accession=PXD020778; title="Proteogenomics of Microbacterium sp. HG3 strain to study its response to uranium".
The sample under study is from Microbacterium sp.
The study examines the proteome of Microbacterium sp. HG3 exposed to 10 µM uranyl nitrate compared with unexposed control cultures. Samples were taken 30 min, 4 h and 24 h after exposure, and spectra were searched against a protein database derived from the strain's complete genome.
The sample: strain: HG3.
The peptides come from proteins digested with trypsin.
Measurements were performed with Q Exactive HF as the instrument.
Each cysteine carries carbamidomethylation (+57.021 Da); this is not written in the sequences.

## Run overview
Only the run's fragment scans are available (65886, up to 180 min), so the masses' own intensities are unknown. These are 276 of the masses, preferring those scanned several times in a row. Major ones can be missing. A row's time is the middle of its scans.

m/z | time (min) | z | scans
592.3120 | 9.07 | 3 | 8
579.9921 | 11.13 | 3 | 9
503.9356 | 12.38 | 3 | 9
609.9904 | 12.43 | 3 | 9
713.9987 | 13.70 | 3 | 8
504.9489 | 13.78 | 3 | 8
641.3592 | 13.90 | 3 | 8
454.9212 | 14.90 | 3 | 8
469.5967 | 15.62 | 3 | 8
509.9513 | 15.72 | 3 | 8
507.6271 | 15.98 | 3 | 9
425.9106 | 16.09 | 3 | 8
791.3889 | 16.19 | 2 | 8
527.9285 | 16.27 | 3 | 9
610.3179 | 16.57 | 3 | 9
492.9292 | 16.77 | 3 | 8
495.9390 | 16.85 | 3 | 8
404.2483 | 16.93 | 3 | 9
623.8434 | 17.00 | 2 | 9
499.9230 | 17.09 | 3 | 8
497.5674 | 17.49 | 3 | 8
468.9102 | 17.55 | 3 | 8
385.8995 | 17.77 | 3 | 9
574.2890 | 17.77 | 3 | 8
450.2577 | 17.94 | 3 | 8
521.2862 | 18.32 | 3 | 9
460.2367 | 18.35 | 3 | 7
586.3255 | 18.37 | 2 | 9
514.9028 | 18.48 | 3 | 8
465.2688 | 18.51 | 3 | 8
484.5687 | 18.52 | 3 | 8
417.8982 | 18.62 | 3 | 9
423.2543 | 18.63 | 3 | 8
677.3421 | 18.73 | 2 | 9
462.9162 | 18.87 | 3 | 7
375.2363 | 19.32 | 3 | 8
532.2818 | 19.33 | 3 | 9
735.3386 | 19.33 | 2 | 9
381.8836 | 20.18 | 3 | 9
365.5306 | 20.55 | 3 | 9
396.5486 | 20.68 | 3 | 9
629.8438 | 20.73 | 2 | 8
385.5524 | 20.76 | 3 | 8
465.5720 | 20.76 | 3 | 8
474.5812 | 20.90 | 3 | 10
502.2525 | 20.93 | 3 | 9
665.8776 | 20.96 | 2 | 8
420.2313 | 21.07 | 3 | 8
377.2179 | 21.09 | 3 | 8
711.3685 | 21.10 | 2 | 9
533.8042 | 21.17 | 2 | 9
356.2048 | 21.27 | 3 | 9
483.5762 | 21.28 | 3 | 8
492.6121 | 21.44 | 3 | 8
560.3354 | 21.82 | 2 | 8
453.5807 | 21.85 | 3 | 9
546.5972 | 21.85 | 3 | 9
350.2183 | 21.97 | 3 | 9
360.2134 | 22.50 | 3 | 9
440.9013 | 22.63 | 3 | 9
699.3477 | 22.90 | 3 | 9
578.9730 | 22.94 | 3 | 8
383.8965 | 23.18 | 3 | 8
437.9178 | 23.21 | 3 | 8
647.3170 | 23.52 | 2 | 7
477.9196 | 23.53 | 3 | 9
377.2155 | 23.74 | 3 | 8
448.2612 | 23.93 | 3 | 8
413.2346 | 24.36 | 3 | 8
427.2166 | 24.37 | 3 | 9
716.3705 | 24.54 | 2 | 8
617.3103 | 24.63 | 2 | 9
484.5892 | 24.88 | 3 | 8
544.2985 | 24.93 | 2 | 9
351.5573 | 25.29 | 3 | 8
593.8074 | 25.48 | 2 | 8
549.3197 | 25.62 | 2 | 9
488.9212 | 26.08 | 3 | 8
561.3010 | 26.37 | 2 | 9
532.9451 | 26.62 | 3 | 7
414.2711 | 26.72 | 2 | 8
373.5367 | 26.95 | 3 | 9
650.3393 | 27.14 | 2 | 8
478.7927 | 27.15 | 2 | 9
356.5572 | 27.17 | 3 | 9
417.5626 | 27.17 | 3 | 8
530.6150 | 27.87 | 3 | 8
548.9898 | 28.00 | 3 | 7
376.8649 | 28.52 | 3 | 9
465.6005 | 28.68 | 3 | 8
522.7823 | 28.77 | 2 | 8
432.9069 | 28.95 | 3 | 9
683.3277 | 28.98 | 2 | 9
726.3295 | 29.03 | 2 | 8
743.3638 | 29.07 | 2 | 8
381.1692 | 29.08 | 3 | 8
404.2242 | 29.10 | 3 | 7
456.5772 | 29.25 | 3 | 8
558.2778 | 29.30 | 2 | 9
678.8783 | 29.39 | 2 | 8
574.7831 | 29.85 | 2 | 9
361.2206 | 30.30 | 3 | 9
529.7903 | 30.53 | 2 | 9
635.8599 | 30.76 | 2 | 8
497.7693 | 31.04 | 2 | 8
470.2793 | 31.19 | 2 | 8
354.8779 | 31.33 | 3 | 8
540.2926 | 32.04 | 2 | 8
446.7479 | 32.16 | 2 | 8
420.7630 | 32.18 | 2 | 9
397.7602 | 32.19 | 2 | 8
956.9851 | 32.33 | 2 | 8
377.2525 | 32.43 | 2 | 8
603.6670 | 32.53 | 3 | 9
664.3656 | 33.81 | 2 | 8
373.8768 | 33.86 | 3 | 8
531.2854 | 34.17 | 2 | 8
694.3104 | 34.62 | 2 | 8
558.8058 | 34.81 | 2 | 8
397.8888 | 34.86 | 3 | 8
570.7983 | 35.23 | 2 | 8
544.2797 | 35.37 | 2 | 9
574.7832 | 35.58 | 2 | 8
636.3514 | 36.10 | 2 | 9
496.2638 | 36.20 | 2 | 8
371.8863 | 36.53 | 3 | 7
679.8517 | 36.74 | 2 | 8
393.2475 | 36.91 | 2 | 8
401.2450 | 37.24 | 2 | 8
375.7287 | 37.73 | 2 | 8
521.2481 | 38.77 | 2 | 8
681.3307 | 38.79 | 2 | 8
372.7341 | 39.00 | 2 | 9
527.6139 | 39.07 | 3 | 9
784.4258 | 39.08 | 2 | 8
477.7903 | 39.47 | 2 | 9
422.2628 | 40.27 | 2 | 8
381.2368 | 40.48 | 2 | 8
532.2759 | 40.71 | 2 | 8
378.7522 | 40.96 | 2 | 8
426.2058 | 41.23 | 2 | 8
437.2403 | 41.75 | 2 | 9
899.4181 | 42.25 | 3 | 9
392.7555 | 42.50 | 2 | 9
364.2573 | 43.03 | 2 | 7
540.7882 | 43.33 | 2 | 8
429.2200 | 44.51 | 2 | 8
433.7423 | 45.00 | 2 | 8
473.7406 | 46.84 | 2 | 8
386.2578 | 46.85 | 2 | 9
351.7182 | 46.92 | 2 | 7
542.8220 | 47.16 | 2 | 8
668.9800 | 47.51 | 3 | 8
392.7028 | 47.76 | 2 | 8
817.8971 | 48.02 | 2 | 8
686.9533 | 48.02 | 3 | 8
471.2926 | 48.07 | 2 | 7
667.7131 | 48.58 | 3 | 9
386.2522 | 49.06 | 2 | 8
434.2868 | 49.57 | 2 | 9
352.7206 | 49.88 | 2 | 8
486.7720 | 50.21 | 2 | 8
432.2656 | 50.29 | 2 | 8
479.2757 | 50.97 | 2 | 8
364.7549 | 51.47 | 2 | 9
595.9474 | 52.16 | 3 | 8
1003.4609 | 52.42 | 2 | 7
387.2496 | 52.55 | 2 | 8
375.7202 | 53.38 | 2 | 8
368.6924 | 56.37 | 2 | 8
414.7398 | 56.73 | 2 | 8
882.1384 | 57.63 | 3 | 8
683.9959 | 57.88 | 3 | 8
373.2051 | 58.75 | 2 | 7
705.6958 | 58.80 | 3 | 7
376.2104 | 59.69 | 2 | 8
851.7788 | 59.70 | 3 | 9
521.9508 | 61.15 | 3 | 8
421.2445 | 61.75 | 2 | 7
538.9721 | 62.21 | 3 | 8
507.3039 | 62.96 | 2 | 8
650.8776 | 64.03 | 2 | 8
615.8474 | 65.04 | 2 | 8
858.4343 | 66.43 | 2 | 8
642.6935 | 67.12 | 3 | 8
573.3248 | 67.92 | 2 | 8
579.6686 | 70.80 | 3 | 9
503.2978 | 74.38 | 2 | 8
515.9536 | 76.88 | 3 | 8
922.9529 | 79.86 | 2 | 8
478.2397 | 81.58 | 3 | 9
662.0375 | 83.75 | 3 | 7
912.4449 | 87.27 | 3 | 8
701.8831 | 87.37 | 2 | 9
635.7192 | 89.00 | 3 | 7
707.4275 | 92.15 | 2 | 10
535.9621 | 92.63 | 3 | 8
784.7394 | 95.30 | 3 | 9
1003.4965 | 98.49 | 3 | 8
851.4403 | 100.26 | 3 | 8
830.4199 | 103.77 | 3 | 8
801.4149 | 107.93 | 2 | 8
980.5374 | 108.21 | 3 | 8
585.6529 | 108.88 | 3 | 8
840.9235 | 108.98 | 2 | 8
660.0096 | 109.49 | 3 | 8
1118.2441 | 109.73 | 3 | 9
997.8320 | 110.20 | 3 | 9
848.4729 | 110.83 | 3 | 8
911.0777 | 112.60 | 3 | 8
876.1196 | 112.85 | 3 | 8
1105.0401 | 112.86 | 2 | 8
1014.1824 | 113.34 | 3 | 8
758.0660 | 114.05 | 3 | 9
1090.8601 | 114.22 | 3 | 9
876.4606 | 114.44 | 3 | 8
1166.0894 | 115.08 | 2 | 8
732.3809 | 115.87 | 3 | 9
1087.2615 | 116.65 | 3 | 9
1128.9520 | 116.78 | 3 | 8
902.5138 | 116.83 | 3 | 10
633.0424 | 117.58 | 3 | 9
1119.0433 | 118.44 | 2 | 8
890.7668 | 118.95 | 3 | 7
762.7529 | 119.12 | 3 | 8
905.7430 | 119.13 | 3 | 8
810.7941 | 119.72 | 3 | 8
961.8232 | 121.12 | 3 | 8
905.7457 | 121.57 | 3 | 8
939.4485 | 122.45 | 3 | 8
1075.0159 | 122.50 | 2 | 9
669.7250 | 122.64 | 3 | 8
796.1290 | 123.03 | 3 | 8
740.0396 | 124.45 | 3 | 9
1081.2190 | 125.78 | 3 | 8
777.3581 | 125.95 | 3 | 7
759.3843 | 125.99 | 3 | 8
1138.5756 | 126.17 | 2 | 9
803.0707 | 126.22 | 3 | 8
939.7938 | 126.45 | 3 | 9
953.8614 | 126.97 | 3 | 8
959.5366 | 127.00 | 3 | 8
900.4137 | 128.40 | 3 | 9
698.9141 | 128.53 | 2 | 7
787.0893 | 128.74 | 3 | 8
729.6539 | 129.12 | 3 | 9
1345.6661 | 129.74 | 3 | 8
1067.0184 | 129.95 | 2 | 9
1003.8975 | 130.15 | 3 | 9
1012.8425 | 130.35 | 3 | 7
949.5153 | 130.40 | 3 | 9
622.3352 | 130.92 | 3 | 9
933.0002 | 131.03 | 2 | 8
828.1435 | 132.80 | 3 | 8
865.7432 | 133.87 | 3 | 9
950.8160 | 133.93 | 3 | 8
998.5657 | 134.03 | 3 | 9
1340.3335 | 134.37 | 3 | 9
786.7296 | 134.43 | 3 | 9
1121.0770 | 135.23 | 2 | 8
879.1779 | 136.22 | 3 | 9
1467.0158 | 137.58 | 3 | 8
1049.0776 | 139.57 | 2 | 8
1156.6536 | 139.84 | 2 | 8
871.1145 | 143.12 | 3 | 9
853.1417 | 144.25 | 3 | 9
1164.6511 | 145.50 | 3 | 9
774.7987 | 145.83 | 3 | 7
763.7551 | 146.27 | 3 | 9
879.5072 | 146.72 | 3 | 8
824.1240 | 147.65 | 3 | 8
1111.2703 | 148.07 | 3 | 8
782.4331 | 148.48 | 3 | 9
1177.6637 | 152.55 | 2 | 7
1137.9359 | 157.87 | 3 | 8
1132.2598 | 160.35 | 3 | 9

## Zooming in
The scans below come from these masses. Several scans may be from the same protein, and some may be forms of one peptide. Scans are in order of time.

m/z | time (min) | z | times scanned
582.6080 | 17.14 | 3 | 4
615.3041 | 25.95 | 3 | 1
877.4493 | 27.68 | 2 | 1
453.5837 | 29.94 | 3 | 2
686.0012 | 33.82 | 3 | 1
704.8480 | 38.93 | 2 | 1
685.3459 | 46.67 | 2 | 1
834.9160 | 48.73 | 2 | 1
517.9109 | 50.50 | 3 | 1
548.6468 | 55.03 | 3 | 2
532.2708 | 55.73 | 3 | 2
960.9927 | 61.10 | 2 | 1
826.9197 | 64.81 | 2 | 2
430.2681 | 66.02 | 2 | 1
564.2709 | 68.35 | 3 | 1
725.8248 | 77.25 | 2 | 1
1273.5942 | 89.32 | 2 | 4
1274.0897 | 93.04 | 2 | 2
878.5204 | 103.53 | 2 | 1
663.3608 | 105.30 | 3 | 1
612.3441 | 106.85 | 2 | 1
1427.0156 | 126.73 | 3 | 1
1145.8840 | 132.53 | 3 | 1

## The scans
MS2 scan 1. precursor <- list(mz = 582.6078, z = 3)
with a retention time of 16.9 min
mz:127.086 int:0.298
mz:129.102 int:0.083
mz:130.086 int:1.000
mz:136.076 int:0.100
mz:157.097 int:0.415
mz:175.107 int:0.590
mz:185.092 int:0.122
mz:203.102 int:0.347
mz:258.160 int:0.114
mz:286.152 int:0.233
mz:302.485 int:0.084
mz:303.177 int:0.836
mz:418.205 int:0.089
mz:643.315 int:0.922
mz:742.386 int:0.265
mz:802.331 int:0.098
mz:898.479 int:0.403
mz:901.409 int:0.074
Call: TTTDYEHGVVPQDQR
Match probability: 90%
From: Cytosine permease (F6W70_11210, A0AAD3ZY21, Microbacterium maritypicum)
Explained peaks: 129.10 int(GV-CO) | 136.08 Imm-Y | 157.10 int(GV) | 175.11 a2 | 185.09 b2-H2O | 203.10 b2 | 286.15 y2-NH3 | 303.18 y2 | 418.21 y3 | 643.32 y5 | 742.39 y6 | 898.48 y8

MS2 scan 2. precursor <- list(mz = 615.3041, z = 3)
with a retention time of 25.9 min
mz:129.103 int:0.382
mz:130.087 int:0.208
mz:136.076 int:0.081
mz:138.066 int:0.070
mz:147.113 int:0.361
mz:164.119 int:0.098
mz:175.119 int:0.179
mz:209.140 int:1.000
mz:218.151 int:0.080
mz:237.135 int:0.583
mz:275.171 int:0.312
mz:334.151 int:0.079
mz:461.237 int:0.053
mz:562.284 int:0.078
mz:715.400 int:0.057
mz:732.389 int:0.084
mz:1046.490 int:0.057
Call: HVDFGEGRVDAVTGEGAK
Match probability: 90%
From: DNA 3'-5' helicase (PWF71_04700, A0AAJ5VD16, Microbacterium maritypicum)
Explained peaks: 129.10 y1-H2O | 130.09 y1-NH3 | 147.11 y1 | 209.14 a2 | 218.15 y2 | 237.14 b2 | 275.17 y3 | 334.15 b3-H2O | 461.24 y5 | 562.28 y6 | 732.39 y8

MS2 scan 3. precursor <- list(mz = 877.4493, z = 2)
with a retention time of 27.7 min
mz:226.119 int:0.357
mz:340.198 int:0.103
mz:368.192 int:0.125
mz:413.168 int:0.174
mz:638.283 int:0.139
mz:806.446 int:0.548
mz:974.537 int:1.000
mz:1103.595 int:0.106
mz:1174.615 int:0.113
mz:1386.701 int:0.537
Call: AAPGAPDAEPAPPPTPAAR
Match probability: 90%
Explained peaks: 226.12 int(APG) | 340.20 a5 | 368.19 b5 | 413.17 int(PDAE) | 806.45 y8 | 974.54 y10 | 1103.60 y11 | 1174.62 y12 | 1386.70 y14

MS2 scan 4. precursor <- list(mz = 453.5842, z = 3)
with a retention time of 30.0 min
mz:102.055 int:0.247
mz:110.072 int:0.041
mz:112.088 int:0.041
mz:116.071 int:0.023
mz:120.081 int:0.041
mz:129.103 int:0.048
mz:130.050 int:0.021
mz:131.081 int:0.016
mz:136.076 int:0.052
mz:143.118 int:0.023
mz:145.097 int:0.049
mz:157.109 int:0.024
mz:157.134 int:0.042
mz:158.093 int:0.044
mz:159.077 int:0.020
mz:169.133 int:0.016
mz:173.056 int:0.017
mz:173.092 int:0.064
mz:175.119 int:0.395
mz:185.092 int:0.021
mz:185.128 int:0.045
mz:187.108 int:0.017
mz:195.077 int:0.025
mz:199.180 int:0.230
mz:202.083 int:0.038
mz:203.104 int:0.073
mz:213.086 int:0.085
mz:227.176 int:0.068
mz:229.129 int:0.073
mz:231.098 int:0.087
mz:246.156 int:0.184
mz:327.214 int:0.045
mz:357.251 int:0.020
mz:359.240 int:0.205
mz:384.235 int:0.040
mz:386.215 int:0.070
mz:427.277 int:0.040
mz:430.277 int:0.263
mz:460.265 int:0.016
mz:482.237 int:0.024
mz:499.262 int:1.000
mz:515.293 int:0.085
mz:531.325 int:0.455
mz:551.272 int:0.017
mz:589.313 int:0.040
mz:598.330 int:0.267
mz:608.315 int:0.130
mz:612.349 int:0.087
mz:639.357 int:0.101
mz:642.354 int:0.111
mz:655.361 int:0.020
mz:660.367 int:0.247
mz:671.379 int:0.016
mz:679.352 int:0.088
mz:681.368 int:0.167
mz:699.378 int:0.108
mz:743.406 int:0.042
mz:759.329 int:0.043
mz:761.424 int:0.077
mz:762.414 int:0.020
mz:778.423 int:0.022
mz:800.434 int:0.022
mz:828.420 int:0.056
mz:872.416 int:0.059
Call: RGIGDVTETAIAR
Match probability: 99%
From: DNA 3'-5' helicase (PWF71_04700, A0AAJ5VD16, Microbacterium maritypicum)
Explained peaks: 102.06 Imm-E | 112.09 Imm-R-NH3 | 145.10 int(TA-CO) | 157.11 y1-H2O | 157.13 int(AI-CO) | 158.09 y1-NH3 | 173.06 int(GD) | 173.09 int(TA) | 175.12 y1 | 185.13 int(AI) | 203.10 int(TE-CO) | 213.09 int(TE-H2O) | 229.13 y2-NH3 | 231.10 int(TE) | 246.16 y2 | 327.21 b3 | 359.24 y3 | 384.24 b4 | 430.28 y4 | 482.24 b5-NH3 | 499.26 b5 | 531.33 y5 | 598.33 b6 | 642.35 y6-H2O | 660.37 y6 | 671.38 a7 | 681.37 b7-H2O | 699.38 b7 | 743.41 y7-H2O | 828.42 b8

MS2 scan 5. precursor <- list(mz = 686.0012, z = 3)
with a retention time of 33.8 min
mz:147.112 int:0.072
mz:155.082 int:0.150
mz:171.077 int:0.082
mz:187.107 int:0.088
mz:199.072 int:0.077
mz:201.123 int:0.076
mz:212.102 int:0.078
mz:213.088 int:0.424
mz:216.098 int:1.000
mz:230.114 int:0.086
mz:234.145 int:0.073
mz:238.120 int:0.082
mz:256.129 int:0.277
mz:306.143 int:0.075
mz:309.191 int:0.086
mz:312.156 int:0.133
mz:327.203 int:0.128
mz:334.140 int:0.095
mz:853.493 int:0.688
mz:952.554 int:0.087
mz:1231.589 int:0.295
Call: unassigned

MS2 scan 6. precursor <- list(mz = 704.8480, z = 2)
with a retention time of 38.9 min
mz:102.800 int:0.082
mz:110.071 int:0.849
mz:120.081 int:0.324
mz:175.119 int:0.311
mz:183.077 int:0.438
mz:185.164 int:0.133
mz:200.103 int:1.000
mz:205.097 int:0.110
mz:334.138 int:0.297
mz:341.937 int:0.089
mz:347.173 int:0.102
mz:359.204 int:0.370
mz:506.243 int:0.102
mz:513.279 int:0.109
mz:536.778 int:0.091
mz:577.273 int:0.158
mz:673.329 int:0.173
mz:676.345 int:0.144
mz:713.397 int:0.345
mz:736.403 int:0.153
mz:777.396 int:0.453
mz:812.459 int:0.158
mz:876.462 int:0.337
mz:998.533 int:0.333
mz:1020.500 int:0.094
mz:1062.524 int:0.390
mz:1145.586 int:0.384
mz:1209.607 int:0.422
Call: AQFGEVTVAM[+15.9949]PSR
Match probability: 99%
From: DNA 3'-5' helicase (PWF71_04700, A0AAJ5VD16, Microbacterium maritypicum)
Explained peaks: 120.08 Imm-F | 175.12 y1 | 183.08 b2-NH3 | 200.10 b2 | 205.10 int(FG) | 334.14 int(FGE) | 347.17 b3 | 359.20 y3 | 506.24 y4 | 513.28 y5-CH4SO | 577.27 y5 | 676.35 y6 | 713.40 y7-CH4SO | 777.40 y7 | 812.46 y8-CH4SO | 876.46 y8 | 998.53 y10-CH4SO | 1062.52 y10 | 1209.61 y11

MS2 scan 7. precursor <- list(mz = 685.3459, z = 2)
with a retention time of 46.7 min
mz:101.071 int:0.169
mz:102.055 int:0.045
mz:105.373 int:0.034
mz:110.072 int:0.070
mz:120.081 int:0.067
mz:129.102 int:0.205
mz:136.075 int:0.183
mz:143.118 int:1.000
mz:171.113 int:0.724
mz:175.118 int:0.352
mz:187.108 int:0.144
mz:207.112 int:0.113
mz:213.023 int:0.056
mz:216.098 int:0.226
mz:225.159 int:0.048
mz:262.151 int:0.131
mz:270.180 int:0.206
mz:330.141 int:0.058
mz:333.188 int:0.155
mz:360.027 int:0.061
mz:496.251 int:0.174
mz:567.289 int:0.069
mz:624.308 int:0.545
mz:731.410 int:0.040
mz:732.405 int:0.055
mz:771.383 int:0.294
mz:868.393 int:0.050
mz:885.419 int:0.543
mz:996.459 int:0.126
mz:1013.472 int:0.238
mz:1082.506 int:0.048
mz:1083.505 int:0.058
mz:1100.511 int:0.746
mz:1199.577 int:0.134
Call: GIVSQNFGAYASR
Match probability: 99%
Explained peaks: 101.07 Imm-Q | 120.08 Imm-F | 136.08 Imm-Y | 143.12 a2 | 171.11 b2 | 175.12 y1 | 187.11 int(VS) | 216.10 int(SQ) | 262.15 y2 | 270.18 b3 | 330.14 int(SQN) | 333.19 y3 | 496.25 y4 | 567.29 y5 | 624.31 y6 | 771.38 y7 | 868.39 y8-NH3 | 885.42 y8 | 996.46 y9-NH3 | 1013.47 y9 | 1082.51 y10-H2O | 1083.51 y10-H2O iso1 | 1100.51 y10 | 1199.58 y11

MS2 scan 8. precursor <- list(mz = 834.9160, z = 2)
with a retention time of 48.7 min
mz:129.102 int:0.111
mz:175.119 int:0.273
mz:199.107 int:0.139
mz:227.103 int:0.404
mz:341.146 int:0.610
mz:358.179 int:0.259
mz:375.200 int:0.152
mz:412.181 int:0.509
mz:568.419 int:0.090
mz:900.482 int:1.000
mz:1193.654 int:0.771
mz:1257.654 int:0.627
Call: PENAPLM[+15.9949]PVTIDAER
Match probability: 90%
Explained peaks: 175.12 y1 | 199.11 a2 | 227.10 b2 | 341.15 b3 | 358.18 int(PLM[+15.9949]) | 375.20 y3 | 412.18 b4 | 900.48 y8 | 1193.65 y11-CH4SO | 1257.65 y11

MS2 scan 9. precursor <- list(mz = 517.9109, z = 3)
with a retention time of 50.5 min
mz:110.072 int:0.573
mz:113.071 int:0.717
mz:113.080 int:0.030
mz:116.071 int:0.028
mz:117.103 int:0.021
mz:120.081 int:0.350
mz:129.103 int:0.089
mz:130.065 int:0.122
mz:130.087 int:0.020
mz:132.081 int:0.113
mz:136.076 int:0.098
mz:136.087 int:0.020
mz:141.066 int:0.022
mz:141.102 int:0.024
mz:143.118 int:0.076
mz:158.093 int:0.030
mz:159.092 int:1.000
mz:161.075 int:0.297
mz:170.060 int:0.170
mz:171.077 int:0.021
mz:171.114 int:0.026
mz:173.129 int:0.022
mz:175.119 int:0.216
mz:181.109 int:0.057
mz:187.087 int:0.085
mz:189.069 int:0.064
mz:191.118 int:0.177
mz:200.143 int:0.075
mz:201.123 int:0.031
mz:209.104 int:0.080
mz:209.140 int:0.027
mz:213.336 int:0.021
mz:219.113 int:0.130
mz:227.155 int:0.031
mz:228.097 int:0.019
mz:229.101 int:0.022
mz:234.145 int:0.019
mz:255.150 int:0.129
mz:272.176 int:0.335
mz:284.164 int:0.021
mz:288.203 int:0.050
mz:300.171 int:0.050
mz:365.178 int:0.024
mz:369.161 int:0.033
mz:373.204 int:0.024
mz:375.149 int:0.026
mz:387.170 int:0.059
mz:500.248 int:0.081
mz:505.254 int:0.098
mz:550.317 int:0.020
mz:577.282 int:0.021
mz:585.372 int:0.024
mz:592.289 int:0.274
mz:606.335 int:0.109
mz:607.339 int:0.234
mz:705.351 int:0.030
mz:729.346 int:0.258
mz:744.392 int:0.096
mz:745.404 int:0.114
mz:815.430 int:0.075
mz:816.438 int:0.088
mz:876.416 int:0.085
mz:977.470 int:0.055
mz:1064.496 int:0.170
Call: GMWISTFHSACVR
Match probability: 99%
From: DNA 3'-5' helicase (PWF71_04700, A0AAJ5VD16, Microbacterium maritypicum)
Explained peaks: 110.07 Imm-H | 120.08 Imm-F | 158.09 y1-NH3 | 159.09 Imm-W | 161.08 a2 | 173.13 int(IS-CO) | 175.12 y1 | 189.07 b2 | 201.12 int(IS) | 272.18 int(WI-CO) | 300.17 int(WI) | 365.18 y6++ | 375.15 b3 | 505.25 y4 | 592.29 y5 | 729.35 y6 | 876.42 y7 | 977.47 y8 | 1064.50 y9

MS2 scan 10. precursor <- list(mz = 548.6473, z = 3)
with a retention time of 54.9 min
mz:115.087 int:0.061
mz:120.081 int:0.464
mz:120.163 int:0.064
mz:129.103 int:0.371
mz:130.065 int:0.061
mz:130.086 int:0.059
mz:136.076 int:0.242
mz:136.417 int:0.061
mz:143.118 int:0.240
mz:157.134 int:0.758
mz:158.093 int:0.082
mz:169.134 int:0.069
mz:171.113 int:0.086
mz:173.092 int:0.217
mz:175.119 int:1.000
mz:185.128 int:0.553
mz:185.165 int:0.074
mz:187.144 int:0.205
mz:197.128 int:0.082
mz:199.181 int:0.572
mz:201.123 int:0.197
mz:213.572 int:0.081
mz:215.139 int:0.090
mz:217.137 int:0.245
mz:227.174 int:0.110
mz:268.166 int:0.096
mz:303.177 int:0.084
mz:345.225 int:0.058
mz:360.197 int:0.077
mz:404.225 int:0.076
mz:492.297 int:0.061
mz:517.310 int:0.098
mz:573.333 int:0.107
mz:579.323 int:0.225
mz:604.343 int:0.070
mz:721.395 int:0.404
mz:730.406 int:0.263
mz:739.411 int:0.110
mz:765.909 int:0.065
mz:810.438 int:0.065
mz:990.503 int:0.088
Call: IATIVRGPDAASFGIR
Match probability: 99%
From: NADP-dependent oxidoreductase (F6W70_04460, A0AAD3ZZ67, Microbacterium maritypicum)
Explained peaks: 120.08 Imm-F | 143.12 int(GI-CO) | 157.13 a2 | 158.09 y1-NH3 | 171.11 int(GI) | 173.09 int(AT) | 175.12 y1 | 185.13 b2 | 187.14 int(TI-CO) | 197.13 int(TI-H2O) | 215.14 int(TI) | 268.17 b3-H2O | 345.23 y3 | 492.30 y4 | 579.32 y5 | 721.40 y7 | 730.41 y14++ | 990.50 y10

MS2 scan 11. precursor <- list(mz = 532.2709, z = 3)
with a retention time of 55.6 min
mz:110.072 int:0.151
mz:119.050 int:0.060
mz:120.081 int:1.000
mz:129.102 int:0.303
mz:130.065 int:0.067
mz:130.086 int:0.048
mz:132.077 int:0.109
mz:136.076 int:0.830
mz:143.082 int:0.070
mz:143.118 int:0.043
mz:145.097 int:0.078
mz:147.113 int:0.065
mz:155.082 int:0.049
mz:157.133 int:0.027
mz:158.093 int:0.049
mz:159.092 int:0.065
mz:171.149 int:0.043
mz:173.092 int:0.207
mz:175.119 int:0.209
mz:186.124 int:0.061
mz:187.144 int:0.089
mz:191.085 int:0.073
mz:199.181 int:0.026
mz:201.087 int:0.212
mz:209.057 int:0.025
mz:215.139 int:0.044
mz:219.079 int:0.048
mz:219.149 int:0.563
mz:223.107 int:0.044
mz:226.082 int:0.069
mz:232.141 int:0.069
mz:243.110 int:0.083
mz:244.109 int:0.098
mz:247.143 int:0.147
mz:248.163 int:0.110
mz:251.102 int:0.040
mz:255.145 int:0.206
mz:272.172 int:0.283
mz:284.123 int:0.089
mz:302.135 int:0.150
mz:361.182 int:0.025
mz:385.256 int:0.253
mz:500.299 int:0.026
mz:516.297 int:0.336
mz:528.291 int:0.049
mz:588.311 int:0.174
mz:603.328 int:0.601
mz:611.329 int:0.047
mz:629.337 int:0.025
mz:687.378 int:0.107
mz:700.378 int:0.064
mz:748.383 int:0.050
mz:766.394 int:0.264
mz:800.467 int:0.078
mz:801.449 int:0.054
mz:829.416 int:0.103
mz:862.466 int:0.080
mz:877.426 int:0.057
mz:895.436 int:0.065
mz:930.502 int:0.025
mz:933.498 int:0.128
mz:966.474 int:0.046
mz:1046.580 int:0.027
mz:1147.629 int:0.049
Call: GKGWVTAEYSMLPR
Match probability: 99%
From: Ribonuclease PH (rph, A0AAJ6AQ57, Microbacterium maritypicum)
Explained peaks: 136.08 Imm-Y | 145.10 int(TA-CO) | 155.08 int(TA-H2O) | 158.09 y1-NH3 | 159.09 Imm-W | 173.09 int(TA) | 175.12 y1 | 186.12 b2 | 191.09 int(SM-CO) | 201.09 int(AE) | 219.08 int(SM) | 223.11 int(YS-CO) | 244.11 int(GW) | 251.10 int(YS) | 255.15 y2-NH3 | 272.17 y2 | 284.12 int(TAE-H2O) | 302.14 int(TAE) | 385.26 y3 | 500.30 a5 | 516.30 y4 | 528.29 b5 | 603.33 y5 | 611.33 b6-H2O | 629.34 b6 | 700.38 b7 | 748.38 y6-H2O | 766.39 y6 | 829.42 b8 | 877.43 y7-H2O | 895.44 y7 | 966.47 y8
Probable second peptide in the scan: FVAETLATLRDETK (3+), giving 147.11 y1 | 247.14 b2 | 248.16 y2 | 862.47 y7 | 933.50 y8 | 1046.58 y9 | 1147.63 y10

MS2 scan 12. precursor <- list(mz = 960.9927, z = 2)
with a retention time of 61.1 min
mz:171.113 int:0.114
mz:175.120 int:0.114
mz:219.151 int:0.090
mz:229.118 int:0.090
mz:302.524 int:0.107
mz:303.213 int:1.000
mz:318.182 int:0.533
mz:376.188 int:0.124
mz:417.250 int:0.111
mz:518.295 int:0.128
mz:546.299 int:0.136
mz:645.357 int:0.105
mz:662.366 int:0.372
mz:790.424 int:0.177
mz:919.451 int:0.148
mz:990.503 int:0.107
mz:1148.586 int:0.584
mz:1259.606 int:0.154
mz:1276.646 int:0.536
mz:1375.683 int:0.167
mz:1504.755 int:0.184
Call: GLFVEVQGTAEGAPFDKR
Match probability: 99%
From: Ribonuclease PH (rph, A0AAJ6AQ57, Microbacterium maritypicum)
Explained peaks: 171.11 b2 | 175.12 y1 | 229.12 int(VE) | 303.21 y2 | 318.18 b3 | 376.19 int(FVE) | 417.25 b4 | 518.30 a5 | 546.30 b5 | 645.36 b6 | 662.37 y5 | 790.42 y7 | 919.45 y8 | 990.50 y9 | 1148.59 y11 | 1259.61 b13 | 1276.65 y12 | 1375.68 y13 | 1504.76 y14

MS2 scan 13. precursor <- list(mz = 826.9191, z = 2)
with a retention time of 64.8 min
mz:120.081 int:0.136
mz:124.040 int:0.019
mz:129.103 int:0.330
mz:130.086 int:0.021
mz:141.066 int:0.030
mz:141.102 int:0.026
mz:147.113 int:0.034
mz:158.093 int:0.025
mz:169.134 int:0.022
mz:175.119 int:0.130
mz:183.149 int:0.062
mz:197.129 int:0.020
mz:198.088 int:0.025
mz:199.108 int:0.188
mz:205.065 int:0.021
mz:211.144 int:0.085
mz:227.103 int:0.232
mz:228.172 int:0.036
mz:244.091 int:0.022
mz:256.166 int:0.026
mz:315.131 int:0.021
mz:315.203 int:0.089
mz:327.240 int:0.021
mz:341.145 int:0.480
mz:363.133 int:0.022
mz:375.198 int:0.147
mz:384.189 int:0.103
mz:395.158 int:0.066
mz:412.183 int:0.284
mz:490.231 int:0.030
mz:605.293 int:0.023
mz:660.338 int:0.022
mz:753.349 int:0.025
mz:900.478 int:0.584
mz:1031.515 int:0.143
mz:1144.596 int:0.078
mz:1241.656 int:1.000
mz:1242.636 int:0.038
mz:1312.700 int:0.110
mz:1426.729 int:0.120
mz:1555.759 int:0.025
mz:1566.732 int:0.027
Against scan 8, this peptide measures about 15.99 Da lighter. Shared peaks include scan 8's b2, b3, b4, y1, y3 and y8. Moved by the same mass: that scan's y11 to 1241.66.
Call: PENAPLMPVTIDAER
Match probability: 99%
Explained peaks: 158.09 y1-NH3 | 169.13 int(PV-CO) | 175.12 y1 | 183.15 int(PL-CO) | 197.13 int(PV) | 199.11 a2 | 211.14 int(PL) | 227.10 b2 | 244.09 int(EN) | 315.13 int(ENA) | 341.15 b3 | 375.20 y3 | 384.19 a4 | 395.16 b4-NH3 | 412.18 b4 | 490.23 y4 | 605.29 b6-NH3 | 753.35 b7 | 900.48 y8 | 1031.52 y9 | 1144.60 y10 | 1241.66 y11 | 1312.70 y12 | 1426.73 y13 | 1555.76 y14

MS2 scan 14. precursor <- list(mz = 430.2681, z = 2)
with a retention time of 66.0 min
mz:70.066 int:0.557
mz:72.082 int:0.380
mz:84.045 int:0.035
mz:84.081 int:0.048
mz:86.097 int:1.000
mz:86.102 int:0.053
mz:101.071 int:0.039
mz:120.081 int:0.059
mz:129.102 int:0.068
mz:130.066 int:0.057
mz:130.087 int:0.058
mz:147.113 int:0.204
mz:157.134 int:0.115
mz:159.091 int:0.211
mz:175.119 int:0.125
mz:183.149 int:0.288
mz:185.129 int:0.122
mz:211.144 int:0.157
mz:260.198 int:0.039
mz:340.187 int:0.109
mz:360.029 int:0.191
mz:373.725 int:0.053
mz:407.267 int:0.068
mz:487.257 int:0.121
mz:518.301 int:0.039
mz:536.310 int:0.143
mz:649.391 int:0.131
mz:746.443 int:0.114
Call: LPIEFLK
Match probability: 99%
Explained peaks: 70.07 Imm-P | 84.05 Imm-E-H2O | 84.08 Imm-K-NH3 | 86.10 Imm-L/I | 120.08 Imm-F | 129.10 y1-H2O | 130.09 y1-NH3 | 147.11 y1 | 183.15 a2 | 211.14 b2 | 260.20 y2 | 340.19 int(PIE) | 373.73 y6++ | 407.27 y3 | 487.26 int(PIEF) | 518.30 y4-H2O | 536.31 y4 | 649.39 y5 | 746.44 y6

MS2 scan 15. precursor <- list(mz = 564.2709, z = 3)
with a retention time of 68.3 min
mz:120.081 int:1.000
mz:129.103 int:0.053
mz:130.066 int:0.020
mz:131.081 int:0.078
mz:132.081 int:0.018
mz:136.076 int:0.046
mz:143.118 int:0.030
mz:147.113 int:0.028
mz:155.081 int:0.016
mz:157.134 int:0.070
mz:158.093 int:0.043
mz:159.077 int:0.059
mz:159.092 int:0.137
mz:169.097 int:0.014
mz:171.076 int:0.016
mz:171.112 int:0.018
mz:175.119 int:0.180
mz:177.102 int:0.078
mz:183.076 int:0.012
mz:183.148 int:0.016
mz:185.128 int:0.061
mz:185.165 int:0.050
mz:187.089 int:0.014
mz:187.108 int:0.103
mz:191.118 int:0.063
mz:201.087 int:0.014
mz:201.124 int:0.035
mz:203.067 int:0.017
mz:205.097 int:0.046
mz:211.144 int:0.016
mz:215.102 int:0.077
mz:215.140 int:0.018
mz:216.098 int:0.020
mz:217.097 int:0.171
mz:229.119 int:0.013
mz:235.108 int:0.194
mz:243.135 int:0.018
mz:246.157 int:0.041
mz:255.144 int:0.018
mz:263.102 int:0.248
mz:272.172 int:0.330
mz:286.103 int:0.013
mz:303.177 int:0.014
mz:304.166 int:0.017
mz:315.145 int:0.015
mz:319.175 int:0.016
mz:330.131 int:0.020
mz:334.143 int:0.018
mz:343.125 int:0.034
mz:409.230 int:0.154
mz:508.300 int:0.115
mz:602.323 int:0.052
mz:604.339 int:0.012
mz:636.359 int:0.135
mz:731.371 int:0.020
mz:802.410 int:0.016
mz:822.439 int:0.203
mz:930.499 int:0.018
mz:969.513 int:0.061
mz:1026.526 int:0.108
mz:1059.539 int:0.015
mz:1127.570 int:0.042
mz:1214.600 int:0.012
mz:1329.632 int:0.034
Call: FDVDSTGFWQVHPR
Match probability: 99%
Explained peaks: 120.08 Imm-F | 131.08 int(TG-CO) | 158.09 y1-NH3 | 159.08 int(TG) | 159.09 Imm-W | 175.12 y1 | 177.10 int(GF-CO) | 187.11 int(DV-CO) | 203.07 int(DS) | 205.10 int(GF) | 215.10 int(DV) | 235.11 a2 | 255.14 y2-NH3 | 263.10 b2 | 272.17 y2 | 315.15 int(WQ) | 330.13 int(DVD) | 409.23 y3 | 508.30 y4 | 636.36 y5 | 822.44 y6 | 969.51 y7 | 1026.53 y8 | 1127.57 y9 | 1214.60 y10 | 1329.63 y11

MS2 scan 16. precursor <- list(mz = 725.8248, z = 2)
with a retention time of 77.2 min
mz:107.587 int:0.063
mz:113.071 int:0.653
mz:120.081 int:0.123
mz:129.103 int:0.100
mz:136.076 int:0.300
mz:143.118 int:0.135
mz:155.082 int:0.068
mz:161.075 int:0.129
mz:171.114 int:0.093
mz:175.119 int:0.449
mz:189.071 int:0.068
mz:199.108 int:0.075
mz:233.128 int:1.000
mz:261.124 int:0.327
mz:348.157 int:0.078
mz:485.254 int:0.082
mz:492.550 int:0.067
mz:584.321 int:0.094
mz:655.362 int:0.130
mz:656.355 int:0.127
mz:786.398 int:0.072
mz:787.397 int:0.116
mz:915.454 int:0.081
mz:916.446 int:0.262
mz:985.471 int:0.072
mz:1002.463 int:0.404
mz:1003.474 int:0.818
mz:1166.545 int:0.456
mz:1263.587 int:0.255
Call: GMPYSEMAVFYR
Match probability: 90%
From: DNA 3'-5' helicase (PWF71_04700, A0AAJ5VD16, Microbacterium maritypicum)
Explained peaks: 120.08 Imm-F | 136.08 Imm-Y | 161.08 a2 | 175.12 y1 | 189.07 b2 | 348.16 int(PYS) | 485.25 y3 | 584.32 y4 | 655.36 y5 | 786.40 y6 | 915.45 y7 | 1002.46 y8

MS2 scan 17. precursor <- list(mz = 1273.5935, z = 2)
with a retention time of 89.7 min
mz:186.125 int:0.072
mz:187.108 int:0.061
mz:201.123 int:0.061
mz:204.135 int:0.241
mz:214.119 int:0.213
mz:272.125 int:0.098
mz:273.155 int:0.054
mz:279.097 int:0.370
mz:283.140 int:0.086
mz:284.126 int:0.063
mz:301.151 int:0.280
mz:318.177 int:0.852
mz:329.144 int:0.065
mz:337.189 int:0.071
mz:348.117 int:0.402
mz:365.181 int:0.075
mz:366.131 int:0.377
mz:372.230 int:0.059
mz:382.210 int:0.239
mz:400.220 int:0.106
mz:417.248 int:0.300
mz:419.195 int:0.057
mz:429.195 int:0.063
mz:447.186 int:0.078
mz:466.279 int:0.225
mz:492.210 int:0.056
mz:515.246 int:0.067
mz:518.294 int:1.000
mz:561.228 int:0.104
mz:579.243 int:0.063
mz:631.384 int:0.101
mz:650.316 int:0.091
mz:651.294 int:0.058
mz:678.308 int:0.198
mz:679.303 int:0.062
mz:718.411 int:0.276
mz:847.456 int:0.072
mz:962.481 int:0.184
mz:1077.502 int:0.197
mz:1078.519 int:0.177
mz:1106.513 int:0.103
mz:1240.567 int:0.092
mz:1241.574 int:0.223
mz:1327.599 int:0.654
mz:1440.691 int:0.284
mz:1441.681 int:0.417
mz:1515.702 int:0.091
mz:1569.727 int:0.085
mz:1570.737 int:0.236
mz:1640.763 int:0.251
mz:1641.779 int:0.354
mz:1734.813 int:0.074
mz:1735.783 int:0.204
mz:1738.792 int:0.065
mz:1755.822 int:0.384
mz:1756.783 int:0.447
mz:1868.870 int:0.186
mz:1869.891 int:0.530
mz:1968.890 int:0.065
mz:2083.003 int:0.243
Call: YDSVGGVLDAEISYDDESITVNGK
Match probability: 90%
Close rivals: YDSVGGVLDAEISYDEDSITVNGK 5%
Explained peaks for the first candidate: 186.13 y2-H2O | 187.11 y2-NH3 | 201.12 int(IS) | 204.14 y2 | 214.12 int(VN) | 279.10 b2 | 301.15 y3-NH3 | 318.18 y3 | 348.12 b3-H2O | 366.13 b3 | 400.22 y4-NH3 | 417.25 y4 | 447.19 b4-H2O | 518.29 y5 | 561.23 b6-H2O | 579.24 b6 | 631.38 y6 | 650.32 a7 | 678.31 b7 | 718.41 y7 | 847.46 y8 | 962.48 y9 | 1077.50 y10 | 1106.51 b11 | 1240.57 y11 | 1327.60 y12 | 1440.69 y13 | 1569.73 y14 | 1640.76 y15 | 1641.78 y15 iso1 | 1738.79 y16-NH3 | 1755.82 y16 | 1868.87 y17

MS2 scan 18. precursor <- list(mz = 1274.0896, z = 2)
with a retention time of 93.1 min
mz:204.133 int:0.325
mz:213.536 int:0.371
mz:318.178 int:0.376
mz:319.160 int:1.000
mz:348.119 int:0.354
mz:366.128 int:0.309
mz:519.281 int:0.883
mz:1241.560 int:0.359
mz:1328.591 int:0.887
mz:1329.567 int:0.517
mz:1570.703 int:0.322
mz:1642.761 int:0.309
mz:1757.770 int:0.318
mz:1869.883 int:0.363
Against scan 17, the neutral mass is about 0.99 Da heavier. Recurring here: scan 17's b3 and y2. Moved by the same mass: that scan's y5 to 519.28, y11 to 1241.56, y12 to 1328.59, y14 to 1570.70, y17 to 1869.88.
Call: YDSVGGVLDAEISYDDESITVN[+0.9840]GK
Match probability: 85%
Explained peaks: 204.13 y2 | 319.16 y3 | 348.12 b3-H2O | 366.13 b3 | 519.28 y5 | 1241.56 y11 | 1328.59 y12 | 1570.70 y14 | 1869.88 y17

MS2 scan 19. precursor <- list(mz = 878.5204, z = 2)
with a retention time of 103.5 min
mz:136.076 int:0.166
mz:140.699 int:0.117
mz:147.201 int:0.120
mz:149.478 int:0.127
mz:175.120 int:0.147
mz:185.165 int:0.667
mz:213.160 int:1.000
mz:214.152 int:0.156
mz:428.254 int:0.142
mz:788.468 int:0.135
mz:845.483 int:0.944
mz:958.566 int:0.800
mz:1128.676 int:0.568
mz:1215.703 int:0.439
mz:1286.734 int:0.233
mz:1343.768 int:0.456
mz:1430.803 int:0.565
Call: IVISGASGLIGSALAASLR
Match probability: 80%
Close rivals: IVISGASGLIGSALASALR 15%
Explained peaks for the first candidate: 175.12 y1 | 185.17 a2 | 213.16 b2 | 428.25 y4-H2O | 788.47 y8 | 845.48 y9 | 958.57 y10 | 1128.68 y12 | 1215.70 y13 | 1286.73 y14 | 1343.77 y15 | 1430.80 y16

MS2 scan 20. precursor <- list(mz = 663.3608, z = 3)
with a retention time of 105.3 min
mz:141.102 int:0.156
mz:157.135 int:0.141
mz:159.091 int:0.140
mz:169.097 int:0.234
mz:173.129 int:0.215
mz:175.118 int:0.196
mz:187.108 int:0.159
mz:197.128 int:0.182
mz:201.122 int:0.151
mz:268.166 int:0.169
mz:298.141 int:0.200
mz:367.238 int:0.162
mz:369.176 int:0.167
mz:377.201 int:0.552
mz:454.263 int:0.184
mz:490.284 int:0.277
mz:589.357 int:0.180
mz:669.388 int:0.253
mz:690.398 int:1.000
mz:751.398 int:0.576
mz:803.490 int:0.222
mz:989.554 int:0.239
Call: APVVSPAEFTDAITVITEK
Match probability: 99%
From: Peptidase (MLI01_13510, A0A4Y4B4A2, Microbacterium maritypicum)
Explained peaks: 141.10 a2 | 169.10 b2 | 173.13 int(TV-CO) | 187.11 int(VS) | 197.13 int(PV) | 201.12 int(TV) | 268.17 b3 | 298.14 int(PAE) | 367.24 b4 | 377.20 y3 | 454.26 b5 | 490.28 y4 | 589.36 y5 | 690.40 y6 | 751.40 b8 | 803.49 y7 | 989.55 y9

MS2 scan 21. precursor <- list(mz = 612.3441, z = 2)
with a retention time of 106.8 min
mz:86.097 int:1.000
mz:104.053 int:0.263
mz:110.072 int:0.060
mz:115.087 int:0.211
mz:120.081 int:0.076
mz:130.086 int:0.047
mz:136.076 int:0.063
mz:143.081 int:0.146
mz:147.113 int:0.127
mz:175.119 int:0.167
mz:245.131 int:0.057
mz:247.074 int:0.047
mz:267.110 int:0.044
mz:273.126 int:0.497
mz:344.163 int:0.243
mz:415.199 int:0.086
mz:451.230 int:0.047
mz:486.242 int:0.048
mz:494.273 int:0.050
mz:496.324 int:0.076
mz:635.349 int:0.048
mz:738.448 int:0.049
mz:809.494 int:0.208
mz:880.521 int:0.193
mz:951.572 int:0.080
Call: QSGAAPPDVLLR
Match probability: 90%
From: Thioredoxin (MLI01_08090, A0A4Y4B6R0, Microbacterium maritypicum)
Explained peaks: 86.10 Imm-L/I | 115.09 int(AA-CO) | 143.08 int(AA) | 175.12 y1 | 273.13 b3 | 344.16 b4 | 415.20 b5 | 809.49 y7 | 880.52 y8 | 951.57 y9

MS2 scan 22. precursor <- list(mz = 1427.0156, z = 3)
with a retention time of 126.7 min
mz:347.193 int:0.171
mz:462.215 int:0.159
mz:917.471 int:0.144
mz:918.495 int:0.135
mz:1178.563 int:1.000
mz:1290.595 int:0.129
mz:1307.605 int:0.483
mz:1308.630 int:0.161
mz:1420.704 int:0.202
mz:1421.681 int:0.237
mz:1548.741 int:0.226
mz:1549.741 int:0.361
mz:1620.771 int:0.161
Call: LSSSFISQEQAEKNHAFELDGVSFDQAHAAVRDAWNDR via the M+3 peak
Match probability: 55%
Explained peaks: 1178.56 b11 | 1290.60 b12-NH3 | 1307.61 b12 | 1549.74 b14

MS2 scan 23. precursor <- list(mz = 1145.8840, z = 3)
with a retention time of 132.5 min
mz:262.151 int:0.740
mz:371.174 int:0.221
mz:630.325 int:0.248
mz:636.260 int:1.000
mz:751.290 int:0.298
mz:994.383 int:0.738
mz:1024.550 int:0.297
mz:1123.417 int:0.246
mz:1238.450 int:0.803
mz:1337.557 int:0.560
Call: VM[+15.9949]SAIQPAIAECGLVLALDQVDEGWDGSDDSR via the M+2 peak
Match probability: 35%
Close rivals: VMSAIQP[+15.9949]AIAECGLVLALDQVDEGWDGSDDSR via the M+2 peak 25%
Explained peaks for the first candidate: 262.15 y2 | 636.26 y6 | 751.29 y7 | 994.38 y9 | 1123.42 y10 | 1238.45 y11

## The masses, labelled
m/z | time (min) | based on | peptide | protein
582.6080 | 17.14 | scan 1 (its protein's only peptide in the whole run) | TTTDYEHGVVPQDQR | Cytosine permease (A0AAD3ZY21) (rests on one peptide)
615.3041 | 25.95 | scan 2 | HVDFGEGRVDAVTGEGAK | DNA 3'-5' helicase (A0AAJ5VD16)
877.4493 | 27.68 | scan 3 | AAPGAPDAEPAPPPTPAAR | -
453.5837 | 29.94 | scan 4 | RGIGDVTETAIAR | DNA 3'-5' helicase (A0AAJ5VD16)
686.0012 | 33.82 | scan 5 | unlabelled | -
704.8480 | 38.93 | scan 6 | AQFGEVTVAM[+15.9949]PSR | DNA 3'-5' helicase (A0AAJ5VD16)
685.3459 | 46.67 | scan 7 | GIVSQNFGAYASR | -
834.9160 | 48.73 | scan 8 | PENAPLM[+15.9949]PVTIDAER | -
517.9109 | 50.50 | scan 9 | GMWISTFHSACVR | DNA 3'-5' helicase (A0AAJ5VD16)
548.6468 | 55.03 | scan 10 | IATIVRGPDAASFGIR | NADP-dependent oxidoreductase (A0AAD3ZZ67)
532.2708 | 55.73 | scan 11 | GKGWVTAEYSMLPR | rph
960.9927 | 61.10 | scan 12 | GLFVEVQGTAEGAPFDKR | rph
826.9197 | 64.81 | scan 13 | PENAPLMPVTIDAER | -
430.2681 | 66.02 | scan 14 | LPIEFLK | -
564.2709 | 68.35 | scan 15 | FDVDSTGFWQVHPR | -
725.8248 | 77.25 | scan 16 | GMPYSEMAVFYR | DNA 3'-5' helicase (A0AAJ5VD16)
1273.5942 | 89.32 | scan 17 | YDSVGGVLDAEISYDDESITVNGK | -
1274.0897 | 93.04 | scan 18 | YDSVGGVLDAEISYDDESITVN[+0.9840]GK | -
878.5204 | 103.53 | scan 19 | IVISGASGLIGSALAASLR (uncertain) | -
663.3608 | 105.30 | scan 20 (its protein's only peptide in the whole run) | APVVSPAEFTDAITVITEK | Peptidase (A0A4Y4B4A2) (rests on one peptide)
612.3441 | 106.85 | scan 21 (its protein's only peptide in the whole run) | QSGAAPPDVLLR | Thioredoxin (A0A4Y4B6R0) (rests on one peptide)
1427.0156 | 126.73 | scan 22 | LSSSFISQEQAEKNHAFELDGVSFDQAHAAVRDAWNDR via the M+3 peak (uncertain) | -
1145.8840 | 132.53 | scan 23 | VM[+15.9949]SAIQPAIAECGLVLALDQVDEGWDGSDDSR via the M+2 peak (only a guess) | -

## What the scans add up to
- Scans 2, 4, 6, 9 and 16: 5 peptides of DNA 3'-5' helicase (PWF71_04700, A0AAJ5VD16, Microbacterium maritypicum). These scans cover residues 103-115, 399-410, 471-483, 678-690 and 782-799 of its 824 residues.
- Scans 11 and 12: 2 peptides of Ribonuclease PH (rph, A0AAJ6AQ57, Microbacterium maritypicum). These scans cover residues 59-72 and 201-218 of its 245 residues.